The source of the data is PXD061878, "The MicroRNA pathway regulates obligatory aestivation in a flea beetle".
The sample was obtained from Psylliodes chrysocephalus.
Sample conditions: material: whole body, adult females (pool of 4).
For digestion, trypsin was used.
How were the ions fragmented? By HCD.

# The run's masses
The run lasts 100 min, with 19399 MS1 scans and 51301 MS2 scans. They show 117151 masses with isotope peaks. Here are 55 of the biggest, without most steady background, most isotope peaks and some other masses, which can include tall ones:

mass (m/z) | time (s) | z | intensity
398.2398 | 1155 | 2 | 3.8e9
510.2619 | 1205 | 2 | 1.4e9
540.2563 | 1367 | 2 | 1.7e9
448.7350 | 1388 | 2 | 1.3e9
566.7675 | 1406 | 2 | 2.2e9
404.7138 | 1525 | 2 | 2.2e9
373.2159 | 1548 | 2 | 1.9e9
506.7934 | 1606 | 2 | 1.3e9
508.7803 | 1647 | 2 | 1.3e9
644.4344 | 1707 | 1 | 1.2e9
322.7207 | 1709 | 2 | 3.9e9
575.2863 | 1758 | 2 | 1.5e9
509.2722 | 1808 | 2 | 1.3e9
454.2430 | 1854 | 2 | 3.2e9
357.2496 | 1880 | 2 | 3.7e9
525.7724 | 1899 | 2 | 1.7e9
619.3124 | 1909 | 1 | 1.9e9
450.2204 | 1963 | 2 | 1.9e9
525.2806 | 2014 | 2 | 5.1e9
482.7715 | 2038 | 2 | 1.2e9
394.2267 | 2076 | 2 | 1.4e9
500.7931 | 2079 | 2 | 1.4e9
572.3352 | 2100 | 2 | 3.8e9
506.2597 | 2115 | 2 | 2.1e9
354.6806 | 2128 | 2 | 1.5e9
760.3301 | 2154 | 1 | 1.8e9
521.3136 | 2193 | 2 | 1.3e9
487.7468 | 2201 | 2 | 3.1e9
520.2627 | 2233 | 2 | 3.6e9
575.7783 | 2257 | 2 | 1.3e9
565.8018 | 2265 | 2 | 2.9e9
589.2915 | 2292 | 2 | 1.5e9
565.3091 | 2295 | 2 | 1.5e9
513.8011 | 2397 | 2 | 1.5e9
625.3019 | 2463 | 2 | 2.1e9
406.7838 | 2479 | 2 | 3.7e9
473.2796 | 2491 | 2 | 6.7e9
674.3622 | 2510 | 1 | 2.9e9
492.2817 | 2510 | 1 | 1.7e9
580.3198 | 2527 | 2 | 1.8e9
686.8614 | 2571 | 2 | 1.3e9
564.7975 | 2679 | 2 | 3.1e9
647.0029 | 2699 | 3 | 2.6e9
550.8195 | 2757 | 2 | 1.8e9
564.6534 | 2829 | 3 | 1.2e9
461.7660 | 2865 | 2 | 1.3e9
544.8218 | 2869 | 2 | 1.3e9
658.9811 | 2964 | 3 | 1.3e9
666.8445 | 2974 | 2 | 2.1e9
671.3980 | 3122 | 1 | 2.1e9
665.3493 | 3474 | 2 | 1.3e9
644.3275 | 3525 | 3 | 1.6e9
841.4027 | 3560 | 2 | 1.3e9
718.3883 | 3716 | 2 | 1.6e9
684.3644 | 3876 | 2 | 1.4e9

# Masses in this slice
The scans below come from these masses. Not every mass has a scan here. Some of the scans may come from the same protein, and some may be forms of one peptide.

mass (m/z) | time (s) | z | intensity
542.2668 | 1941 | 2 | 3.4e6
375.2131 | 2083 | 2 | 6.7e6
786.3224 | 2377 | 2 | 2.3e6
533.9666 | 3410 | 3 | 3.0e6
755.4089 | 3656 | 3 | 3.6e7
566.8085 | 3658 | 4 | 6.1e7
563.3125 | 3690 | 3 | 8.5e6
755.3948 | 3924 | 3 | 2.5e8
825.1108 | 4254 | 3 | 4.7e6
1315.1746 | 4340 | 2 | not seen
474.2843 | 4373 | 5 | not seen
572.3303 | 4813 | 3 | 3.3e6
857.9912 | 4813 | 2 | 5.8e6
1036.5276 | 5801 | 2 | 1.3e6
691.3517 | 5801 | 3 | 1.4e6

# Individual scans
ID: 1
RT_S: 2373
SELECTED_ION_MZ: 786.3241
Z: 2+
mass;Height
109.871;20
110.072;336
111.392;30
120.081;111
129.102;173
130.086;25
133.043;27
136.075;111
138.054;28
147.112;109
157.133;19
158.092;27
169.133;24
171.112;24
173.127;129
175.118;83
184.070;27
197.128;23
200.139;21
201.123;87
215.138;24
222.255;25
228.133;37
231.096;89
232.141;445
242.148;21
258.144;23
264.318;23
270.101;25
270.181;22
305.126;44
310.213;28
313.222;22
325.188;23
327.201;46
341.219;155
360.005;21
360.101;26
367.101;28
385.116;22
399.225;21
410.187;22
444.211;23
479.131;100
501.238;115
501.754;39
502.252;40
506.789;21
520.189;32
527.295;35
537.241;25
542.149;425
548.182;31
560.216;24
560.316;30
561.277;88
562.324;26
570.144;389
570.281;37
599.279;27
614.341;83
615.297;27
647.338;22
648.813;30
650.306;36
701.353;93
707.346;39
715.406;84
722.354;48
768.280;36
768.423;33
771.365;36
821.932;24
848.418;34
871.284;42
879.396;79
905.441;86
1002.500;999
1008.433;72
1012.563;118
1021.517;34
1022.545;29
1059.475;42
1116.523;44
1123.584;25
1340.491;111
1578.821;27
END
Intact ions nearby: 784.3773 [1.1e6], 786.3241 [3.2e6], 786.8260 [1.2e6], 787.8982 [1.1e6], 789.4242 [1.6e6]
Interpretation: C[Pyro-carbamidomethyl]EC[Carbamidomethyl]HPGFSLGPDGR
Est. probability: 0.75
Annotation: y1 175.118; y2 232.141; y5 501.238; y7 701.353; y8 848.418; y9 905.441; y10 1002.500; y10++ 501.754; y11++ 570.281; y12++ 650.306; b4 570.144; b7 871.284; b12 1340.491; y1-NH3 158.092; y11-H2O++ 561.277; a4 542.149; int(LG) 171.112; int(SL-CO) 173.127; int(SL) 201.123; int(SLG) 258.144; Imm-H 110.072; Imm-F 120.081; Imm-C(cam) 133.043; y10++ iso1 502.252

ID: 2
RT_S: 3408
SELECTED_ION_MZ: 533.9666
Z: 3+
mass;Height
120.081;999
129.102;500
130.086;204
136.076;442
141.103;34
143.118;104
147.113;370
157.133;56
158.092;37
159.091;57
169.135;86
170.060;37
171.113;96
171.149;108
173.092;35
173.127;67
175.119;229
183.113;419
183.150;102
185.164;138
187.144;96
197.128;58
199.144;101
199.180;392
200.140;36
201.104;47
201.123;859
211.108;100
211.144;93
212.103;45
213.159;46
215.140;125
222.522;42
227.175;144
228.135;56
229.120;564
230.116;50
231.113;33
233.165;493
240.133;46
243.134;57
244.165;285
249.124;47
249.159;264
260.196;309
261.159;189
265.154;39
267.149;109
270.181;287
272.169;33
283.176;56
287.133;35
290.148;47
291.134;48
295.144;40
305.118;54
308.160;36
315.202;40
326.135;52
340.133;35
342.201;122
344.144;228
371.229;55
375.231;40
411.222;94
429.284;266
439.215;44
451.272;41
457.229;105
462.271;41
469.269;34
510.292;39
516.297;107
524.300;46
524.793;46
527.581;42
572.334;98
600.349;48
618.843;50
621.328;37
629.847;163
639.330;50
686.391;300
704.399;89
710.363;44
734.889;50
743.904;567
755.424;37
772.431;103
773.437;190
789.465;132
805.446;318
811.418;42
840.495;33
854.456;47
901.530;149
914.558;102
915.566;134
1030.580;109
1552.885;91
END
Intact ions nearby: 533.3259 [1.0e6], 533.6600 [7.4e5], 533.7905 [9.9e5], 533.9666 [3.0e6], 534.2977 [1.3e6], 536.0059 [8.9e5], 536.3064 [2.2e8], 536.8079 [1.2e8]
Interpretation: IDLDLEKGDVLELK
Est. probability: 0.99
Annotation: y1 147.113; y2 260.196; y7 773.437; y8 901.530; y8++ 451.272; y9 1030.580; y10++ 572.334; y11++ 629.847; y12++ 686.391; y13++ 743.904; b2 229.120; b3 342.201; b4 457.229; y1-H2O 129.102; y1-NH3 130.086; y3-H2O 371.229; y7-H2O 755.424; y11-NH3++ 621.328; y13-H2O++ 734.889; b2-H2O 211.108; b4-H2O 439.215; a2 201.123; int(DLD) 344.144
Probably mixed in: LFTLEFAPK [z=2] - y2 244.165; b2 261.159; y3 315.202; y4 462.271; y6 704.399; y7 805.446

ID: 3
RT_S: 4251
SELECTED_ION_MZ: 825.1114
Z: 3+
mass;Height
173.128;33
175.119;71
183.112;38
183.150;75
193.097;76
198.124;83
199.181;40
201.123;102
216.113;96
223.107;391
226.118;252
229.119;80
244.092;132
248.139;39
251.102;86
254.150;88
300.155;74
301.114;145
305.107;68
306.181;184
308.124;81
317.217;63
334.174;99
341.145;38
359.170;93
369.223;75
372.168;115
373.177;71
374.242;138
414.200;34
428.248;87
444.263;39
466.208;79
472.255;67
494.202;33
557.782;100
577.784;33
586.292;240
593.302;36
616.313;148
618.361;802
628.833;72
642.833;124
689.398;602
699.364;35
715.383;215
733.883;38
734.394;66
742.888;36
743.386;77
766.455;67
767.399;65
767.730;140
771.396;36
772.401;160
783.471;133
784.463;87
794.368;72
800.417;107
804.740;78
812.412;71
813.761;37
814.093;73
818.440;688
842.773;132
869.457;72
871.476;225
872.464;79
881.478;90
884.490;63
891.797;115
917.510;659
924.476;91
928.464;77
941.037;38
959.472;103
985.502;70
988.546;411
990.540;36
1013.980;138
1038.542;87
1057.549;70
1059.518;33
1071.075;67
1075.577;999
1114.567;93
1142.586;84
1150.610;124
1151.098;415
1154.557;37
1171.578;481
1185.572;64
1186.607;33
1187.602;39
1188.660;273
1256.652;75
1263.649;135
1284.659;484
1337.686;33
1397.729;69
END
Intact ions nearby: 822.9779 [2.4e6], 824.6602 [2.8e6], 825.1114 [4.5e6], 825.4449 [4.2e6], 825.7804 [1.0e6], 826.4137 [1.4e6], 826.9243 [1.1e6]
Interpretation: not identified

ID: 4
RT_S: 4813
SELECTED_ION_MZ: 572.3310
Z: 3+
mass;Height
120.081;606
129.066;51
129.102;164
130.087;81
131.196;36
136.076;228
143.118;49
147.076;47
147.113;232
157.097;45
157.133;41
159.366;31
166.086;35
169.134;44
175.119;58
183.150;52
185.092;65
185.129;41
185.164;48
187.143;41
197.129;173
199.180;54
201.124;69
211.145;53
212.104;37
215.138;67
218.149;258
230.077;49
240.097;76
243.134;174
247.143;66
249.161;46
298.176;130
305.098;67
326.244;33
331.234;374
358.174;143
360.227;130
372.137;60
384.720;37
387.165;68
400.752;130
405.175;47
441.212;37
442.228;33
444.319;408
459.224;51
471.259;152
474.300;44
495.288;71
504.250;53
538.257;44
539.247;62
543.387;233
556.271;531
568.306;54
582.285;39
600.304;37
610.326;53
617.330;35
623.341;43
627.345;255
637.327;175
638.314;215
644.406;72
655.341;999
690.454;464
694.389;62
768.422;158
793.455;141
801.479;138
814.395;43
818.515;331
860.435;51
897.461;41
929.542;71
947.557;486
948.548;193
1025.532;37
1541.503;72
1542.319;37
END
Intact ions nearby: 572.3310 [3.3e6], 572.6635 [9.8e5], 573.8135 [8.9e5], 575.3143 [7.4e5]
Interpretation: SPLSGNVLEQFVLLAK
Est. probability: 0.99
Annotation: y1 147.113; y2 218.149; y3 331.234; y4 444.319; y5 543.387; y6 690.454; y7 818.515; y8 947.557; b2 185.092; b3 298.176; b5 442.228; b6 556.271; b7 655.341; b8 768.422; b9 897.461; b10 1025.532; y1-H2O 129.102; y1-NH3 130.087; y2-NH3 201.124; y7-NH3 801.479; y8-H2O 929.542; b6-H2O 538.257; b6-NH3 539.247; b7-H2O 637.327; b7-NH3 638.314; a2 157.097; a7 627.345; int(LA-CO) 157.133; int(PL-CO) 183.150; int(LA) 185.129; int(PL) 211.145; int(LE-CO) 215.138; int(LE) 243.134; int(FV) 247.143; int(VLL) 326.244; int(SGNV) 358.174; int(FVL) 360.227; int(EQF-H2O) 387.165; int(EQF) 405.175; int(PLSGNV) 568.306; Imm-F 120.081

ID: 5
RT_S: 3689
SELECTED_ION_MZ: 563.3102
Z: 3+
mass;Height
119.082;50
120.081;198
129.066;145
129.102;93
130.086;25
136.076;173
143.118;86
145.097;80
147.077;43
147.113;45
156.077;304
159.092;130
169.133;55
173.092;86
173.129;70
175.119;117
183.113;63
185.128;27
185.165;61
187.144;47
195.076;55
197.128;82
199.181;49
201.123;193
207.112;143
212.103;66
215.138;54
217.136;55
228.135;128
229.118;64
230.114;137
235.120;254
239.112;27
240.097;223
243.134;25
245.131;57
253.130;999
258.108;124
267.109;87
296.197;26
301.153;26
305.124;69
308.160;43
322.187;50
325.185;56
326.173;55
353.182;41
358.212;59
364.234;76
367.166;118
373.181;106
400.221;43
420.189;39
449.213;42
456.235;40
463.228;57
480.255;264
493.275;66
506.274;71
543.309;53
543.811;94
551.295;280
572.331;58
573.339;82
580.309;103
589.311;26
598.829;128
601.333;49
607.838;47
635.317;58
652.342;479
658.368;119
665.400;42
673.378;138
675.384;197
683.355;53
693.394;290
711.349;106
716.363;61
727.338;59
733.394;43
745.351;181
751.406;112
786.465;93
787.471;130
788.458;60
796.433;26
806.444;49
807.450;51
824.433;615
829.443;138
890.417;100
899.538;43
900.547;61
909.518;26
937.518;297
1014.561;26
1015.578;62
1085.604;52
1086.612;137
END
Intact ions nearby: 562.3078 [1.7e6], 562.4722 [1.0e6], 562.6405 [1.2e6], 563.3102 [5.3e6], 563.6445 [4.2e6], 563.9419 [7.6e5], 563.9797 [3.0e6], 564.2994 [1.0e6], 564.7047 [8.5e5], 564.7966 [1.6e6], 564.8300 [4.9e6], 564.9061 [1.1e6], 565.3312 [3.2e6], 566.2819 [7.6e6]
Interpretation: LLHESLMLVTALNPH
Est. probability: 0.99
Annotation: y1 156.077; y2 253.130; y4 480.255; y5 551.295; y6 652.342; y7 751.406; b3 364.234; b4 493.275; b5 580.309; b6 693.394; b7 824.433; b8 937.518; y2-H2O 235.120; y4-NH3 463.228; y6-NH3 635.317; y7-H2O 733.394; b6-H2O 675.384; a2 199.181; a6 665.400; a7 796.433; a8 909.518; int(TA-CO) 145.097; int(TA) 173.092; int(SL-CO) 173.129; int(SL-H2O) 183.113; int(AL) 185.128; int(SL) 201.123; int(NP) 212.103; int(LM-CO) 217.136; int(LN) 228.135; int(HE-CO) 239.112; int(LM) 245.131; int(HE) 267.109; int(LNP) 325.185; int(TALN) 400.221

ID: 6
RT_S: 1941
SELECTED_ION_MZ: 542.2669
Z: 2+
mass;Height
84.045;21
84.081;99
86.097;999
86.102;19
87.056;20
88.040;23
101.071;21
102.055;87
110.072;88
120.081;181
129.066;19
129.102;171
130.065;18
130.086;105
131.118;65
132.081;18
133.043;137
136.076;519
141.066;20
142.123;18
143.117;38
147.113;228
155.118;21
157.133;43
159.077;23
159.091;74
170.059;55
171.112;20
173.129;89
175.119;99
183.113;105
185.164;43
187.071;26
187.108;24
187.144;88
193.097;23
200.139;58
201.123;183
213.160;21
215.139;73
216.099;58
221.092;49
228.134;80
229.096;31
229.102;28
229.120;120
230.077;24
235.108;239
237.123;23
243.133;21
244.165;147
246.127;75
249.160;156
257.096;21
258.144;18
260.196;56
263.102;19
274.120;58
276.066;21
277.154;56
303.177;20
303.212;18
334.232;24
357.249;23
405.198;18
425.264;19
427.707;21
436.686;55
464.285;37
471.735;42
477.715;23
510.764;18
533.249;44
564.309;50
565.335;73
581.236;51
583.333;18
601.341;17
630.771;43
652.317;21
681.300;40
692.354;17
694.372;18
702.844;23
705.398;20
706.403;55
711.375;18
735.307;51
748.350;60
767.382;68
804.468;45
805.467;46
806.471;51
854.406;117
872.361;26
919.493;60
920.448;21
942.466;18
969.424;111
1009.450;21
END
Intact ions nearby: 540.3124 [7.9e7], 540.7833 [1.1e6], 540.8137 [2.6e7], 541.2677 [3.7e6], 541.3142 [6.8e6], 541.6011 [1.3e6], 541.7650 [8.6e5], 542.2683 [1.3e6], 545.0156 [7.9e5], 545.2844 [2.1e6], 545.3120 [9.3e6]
Interpretation: LDC[Carbamidomethyl]ETGFLK as its M+1 isotope
Est. probability: 0.99
Annotation: y1 147.113; y2 260.196; y4 464.285; y5 565.335; y6 694.372; y7 854.406; y7++ 427.707; y8 969.424; b2 229.120; y1-H2O 129.102; y1-NH3 130.086; a2 201.123; prec-NH3++ 533.249; Imm-E-H2O 84.045; Imm-K-NH3 84.081; Imm-L/I 86.097; Imm-D 88.040; Imm-E 102.055; Imm-F 120.081; Imm-C(cam) 133.043

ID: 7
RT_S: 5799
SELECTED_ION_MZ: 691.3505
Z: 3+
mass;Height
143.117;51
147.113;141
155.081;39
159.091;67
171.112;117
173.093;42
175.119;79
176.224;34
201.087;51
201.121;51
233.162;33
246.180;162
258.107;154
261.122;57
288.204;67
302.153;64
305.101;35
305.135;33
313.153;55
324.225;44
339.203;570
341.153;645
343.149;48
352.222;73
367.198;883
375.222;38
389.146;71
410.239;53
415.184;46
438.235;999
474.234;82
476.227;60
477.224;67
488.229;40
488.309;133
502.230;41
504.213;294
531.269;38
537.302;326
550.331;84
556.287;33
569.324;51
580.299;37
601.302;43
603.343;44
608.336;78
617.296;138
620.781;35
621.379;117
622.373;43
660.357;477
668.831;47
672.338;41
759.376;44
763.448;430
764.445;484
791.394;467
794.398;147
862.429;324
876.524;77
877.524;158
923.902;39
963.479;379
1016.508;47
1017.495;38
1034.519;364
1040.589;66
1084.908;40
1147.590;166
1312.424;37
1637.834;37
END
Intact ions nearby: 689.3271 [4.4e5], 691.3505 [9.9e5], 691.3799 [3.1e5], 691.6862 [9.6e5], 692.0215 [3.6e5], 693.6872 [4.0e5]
Interpretation: [Gln->pyro-Glu]-QAALAVAEGMLATAMGDLEVK
Est. probability: 0.99
Annotation: y1 147.113; y2 246.180; y3 375.222; y4 488.309; y5 603.343; y6 660.357; y7 791.394; y8 862.429; y9 963.479; y10 1034.519; y11 1147.590; b4 367.198; b5 438.235; b6 537.302; b7 608.336; b9 794.398; y10-H2O 1016.508; y10-NH3 1017.495; y15-H2O++ 759.376; a2 155.081; a4 339.203; a5 410.239; int(AV-CO) 143.117; int(AV) 171.112; int(AT) 173.093; int(AE) 201.087; int(AEG) 258.107; int(GML) 302.153; int(AEGM) 389.146; int(GDLE) 415.184

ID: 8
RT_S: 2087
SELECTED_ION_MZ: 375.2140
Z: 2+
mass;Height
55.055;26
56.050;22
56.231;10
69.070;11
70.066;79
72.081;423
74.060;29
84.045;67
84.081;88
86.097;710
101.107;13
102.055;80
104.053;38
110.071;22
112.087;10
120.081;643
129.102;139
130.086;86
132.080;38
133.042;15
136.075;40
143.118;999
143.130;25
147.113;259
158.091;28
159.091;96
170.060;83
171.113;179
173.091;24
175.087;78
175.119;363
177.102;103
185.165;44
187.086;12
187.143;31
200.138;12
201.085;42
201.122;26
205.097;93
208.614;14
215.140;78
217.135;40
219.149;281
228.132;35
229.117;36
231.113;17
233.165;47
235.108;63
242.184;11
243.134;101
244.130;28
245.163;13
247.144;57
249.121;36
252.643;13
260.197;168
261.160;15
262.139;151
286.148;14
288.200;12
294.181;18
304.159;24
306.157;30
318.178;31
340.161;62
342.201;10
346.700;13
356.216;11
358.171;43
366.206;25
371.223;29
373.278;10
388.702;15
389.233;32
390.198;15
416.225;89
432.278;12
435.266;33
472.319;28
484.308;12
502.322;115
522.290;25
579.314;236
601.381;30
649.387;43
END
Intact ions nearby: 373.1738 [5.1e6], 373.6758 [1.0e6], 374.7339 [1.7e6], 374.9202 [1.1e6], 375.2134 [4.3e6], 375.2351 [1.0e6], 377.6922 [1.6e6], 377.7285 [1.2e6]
Interpretation: GLGFLDK
Est. probability: 0.65
Annotation: y1 147.113; y2 262.139; y4 522.290; y5 579.314; y6++ 346.700; b2 171.113; b3 228.132; y1-H2O 129.102; y1-NH3 130.086; y2-H2O 244.130; y4-H2O++ 252.643; a2 143.118; a3 200.138; prec-H2O++ 366.206; int(GF-CO) 177.102; int(LD-CO) 201.122; int(GF) 205.097; int(LD) 229.117; int(FL-CO) 233.165; int(FL) 261.160; Imm-K-NH3 84.081; Imm-L/I 86.097; Imm-K 101.107; Imm-F 120.081

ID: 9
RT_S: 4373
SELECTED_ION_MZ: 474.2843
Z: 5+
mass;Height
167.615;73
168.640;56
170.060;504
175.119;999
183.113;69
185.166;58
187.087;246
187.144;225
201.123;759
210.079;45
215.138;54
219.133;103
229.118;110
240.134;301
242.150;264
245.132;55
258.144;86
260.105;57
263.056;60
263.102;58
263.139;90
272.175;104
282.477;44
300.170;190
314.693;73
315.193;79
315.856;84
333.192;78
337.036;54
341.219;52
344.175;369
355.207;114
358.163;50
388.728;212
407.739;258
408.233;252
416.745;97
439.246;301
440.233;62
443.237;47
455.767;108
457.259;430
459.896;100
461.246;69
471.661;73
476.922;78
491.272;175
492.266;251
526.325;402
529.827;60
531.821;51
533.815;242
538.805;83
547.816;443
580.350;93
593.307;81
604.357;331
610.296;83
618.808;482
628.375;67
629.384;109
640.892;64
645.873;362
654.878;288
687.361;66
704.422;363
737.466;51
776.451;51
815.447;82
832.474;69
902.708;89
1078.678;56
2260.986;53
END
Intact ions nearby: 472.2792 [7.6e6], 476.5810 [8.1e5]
Interpretation: DIEKPLREIITILQVIHHAK as its M+1 isotope
Est. probability: 0.99
Annotation: y3 355.207; y4 492.266; y6 704.422; y7 832.474; y7++ 416.745; y8+++ 315.856; y9++ 529.827; y10++ 580.350; b2 229.118; b3 358.163; b8++ 491.272; b9++ 547.816; b10++ 604.357; b11++ 654.878; y7-NH3 815.447; y7-NH3++ 408.233; y11-NH3++ 628.375; b9-H2O++ 538.805; b11-H2O++ 645.873; a2 201.123; int(LQV) 341.219

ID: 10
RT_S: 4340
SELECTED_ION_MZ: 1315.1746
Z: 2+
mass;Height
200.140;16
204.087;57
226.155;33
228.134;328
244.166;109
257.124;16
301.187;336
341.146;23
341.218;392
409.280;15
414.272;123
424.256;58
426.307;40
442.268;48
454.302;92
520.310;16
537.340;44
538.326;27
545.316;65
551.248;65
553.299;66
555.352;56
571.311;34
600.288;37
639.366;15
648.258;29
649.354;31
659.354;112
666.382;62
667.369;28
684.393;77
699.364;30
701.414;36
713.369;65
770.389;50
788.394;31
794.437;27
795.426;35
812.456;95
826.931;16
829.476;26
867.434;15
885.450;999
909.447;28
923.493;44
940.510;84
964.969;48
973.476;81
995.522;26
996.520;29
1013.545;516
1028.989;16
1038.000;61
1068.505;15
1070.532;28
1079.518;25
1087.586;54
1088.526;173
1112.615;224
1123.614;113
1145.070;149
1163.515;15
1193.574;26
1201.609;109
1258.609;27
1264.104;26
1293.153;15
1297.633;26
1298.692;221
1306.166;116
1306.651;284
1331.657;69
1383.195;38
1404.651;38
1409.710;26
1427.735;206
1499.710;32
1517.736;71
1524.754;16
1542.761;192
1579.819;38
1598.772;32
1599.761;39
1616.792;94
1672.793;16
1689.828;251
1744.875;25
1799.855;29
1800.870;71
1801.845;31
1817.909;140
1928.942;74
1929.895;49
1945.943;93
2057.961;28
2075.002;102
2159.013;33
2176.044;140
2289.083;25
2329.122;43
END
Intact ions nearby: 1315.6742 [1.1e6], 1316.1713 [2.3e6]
Interpretation: LNILTEQQFDEWVKPENMLGPK
Est. probability: 0.99
Annotation: y2 244.166; y3 301.187; y4 414.272; y5 545.316; y6 659.354; y7 788.394; y8 885.450; y9 1013.545; y10 1112.615; y11 1298.692; y12 1427.735; y13 1542.761; y14 1689.828; y15 1817.909; y15++ 909.447; y16 1945.943; y16++ 973.476; y17 2075.002; y17++ 1038.000; y18 2176.044; y18++ 1088.526; y19++ 1145.070; y20++ 1201.609; b2 228.134; b3 341.218; b4 454.302; b5 555.352; b6 684.393; b7 812.456; b8 940.510; b9 1087.586; b11 1331.657; b12 1517.736; b13 1616.792; b14 1744.875; y2-H2O 226.155; y7-H2O 770.389; y8-H2O 867.434; y9-H2O 995.522; y9-NH3 996.520; y12-H2O 1409.710; y13-H2O 1524.754; y14-NH3 1672.793; y15-H2O 1799.855; y15-NH3 1800.870; y16-NH3 1928.942; y16-NH3++ 964.969; y17-NH3 2057.961; y17-H2O++ 1028.989; y18-NH3 2159.013; y18-H2O++ 1079.518; b5-H2O 537.340; b5-NH3 538.326; b6-H2O 666.382; b6-NH3 667.369; b7-H2O 794.437; b7-NH3 795.426; b8-NH3 923.493; b12-H2O 1499.710; b13-H2O 1598.772; b13-NH3 1599.761; a2 200.140; a4 426.307; prec-H2O++ 1306.166; prec-NH3++ 1306.651; int(QQ) 257.124; int(PEN) 341.146; int(NILT) 442.268

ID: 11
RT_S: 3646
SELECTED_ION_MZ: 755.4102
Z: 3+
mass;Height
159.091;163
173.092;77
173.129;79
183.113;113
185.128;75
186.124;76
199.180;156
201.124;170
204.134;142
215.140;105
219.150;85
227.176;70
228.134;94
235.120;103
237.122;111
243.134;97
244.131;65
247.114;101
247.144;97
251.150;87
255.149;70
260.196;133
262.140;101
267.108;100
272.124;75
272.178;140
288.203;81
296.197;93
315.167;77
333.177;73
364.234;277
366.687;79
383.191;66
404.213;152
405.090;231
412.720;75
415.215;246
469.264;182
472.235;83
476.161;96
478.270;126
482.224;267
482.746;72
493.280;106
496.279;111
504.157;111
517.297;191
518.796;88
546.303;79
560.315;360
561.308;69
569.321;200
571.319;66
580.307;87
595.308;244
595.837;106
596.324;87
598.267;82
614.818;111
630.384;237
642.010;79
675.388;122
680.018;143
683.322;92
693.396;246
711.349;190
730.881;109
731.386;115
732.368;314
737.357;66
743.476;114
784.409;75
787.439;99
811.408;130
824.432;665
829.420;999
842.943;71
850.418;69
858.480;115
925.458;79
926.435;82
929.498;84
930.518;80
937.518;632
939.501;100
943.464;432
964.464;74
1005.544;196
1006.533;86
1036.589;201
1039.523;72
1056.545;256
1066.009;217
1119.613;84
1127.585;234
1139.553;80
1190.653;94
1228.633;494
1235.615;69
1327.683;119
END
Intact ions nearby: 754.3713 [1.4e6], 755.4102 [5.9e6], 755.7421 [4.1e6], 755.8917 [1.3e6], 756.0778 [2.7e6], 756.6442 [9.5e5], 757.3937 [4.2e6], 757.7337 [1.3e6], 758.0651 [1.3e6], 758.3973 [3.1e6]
Compared with scan 5, this peptide measures about 576.30 Da heavier. Shared peaks include scan 5's b3, b4, b5, b6, b7 and b8. Shifted by that mass: that scan's y1 to 732.368 (y6 here), y2 to 829.420 (y7 here), y4 to 1056.545 (y9 here), y5 to 1127.585 (y10 here), y6 to 1228.633 (y11 here).
Interpretation: LLHESLMLVTALNPHIGYDK
Est. probability: 0.99
Annotation: y2 262.140; y4 482.224; y5 595.308; y6 732.368; y6++ 366.687; y7 829.420; y7++ 415.215; y8 943.464; y8++ 472.235; y9 1056.545; y10 1127.585; y11 1228.633; y11++ 614.818; y18+++ 680.018; b2 227.176; b3 364.234; b4 493.280; b4++ 247.144; b5 580.307; b6 693.396; b7 824.432; b7++ 412.720; b8 937.518; b8++ 469.264; b9 1036.589; b9++ 518.796; b10++ 569.321; y2-H2O 244.131; y7-H2O 811.408; y8-H2O 925.458; y8-NH3 926.435; y9-NH3 1039.523; b6-H2O 675.388; b10-H2O 1119.613; b10-H2O++ 560.315; b11-H2O 1190.653; b11-H2O++ 595.837; a2 199.180; int(TA) 173.092; int(SL-CO) 173.129; int(SL-H2O) 183.113; int(AL) 185.128; int(SL) 201.124; int(LN) 228.134; int(PH) 235.120; int(LH) 251.150; int(HE) 267.108
Probably mixed in: VFEGKPDGKPNTTLTVSDEDFLLLAEGK [z=4] - y2 204.134; y3 333.177; y4 404.213; y5 517.297; y6 630.384

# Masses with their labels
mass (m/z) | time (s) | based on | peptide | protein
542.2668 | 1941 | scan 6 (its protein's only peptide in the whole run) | LDC[Carbamidomethyl]ETGFLK as its M+1 isotope | Fibrillin-2 (A0A9P0GJ41) (rests on one peptide)
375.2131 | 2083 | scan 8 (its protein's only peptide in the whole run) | GLGFLDK (uncertain) | Fibrillin-2 (A0A9P0GJ41), if the peptide is right (rests on one peptide)
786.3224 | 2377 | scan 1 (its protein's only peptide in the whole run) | C[Pyro-carbamidomethyl]EC[Carbamidomethyl]HPGFSLGPDGR (uncertain) | Fibrillin-2 (A0A9P0GJ41), if the peptide is right (rests on one peptide)
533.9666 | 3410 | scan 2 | IDLDLEKGDVLELK | SAP domain-containing protein (A0A9P0GG65)
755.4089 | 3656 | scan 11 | LLHESLMLVTALNPHIGYDK | fumarate hydratase (A0A9P0GC51)
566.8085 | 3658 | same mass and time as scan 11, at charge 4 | LLHESLMLVTALNPHIGYDK | fumarate hydratase (A0A9P0GC51)
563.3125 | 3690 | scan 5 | LLHESLMLVTALNPH | fumarate hydratase (A0A9P0GC51)
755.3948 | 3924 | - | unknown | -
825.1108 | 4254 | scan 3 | unknown | -
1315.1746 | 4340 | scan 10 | LNILTEQQFDEWVKPENMLGPK | fumarate hydratase (A0A9P0GC51)
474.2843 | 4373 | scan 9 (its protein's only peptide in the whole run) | DIEKPLREIITILQVIHHAK as its M+1 isotope | Translin (A0A9P0CH46) (rests on one peptide)
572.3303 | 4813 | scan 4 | SPLSGNVLEQFVLLAK | PCI domain-containing protein (A0A9P0D6L5)
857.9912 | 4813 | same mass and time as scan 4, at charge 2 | SPLSGNVLEQFVLLAK | PCI domain-containing protein (A0A9P0D6L5)
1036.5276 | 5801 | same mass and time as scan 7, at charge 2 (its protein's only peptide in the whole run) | [Gln->pyro-Glu]-QAALAVAEGMLATAMGDLEVK | Dynein heavy chain 7, axonemal (A0A9P0CRM1) (rests on one peptide)
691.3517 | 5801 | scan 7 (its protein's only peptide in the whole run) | [Gln->pyro-Glu]-QAALAVAEGMLATAMGDLEVK | Dynein heavy chain 7, axonemal (A0A9P0CRM1) (rests on one peptide)

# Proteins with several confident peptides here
- Scans 5, 10 and 11: 3 peptides of fumarate hydratase (PSYICH_LOCUS5614, A0A9P0GC51). These scans cover residues 440-459 and 481-502 of its 502 residues.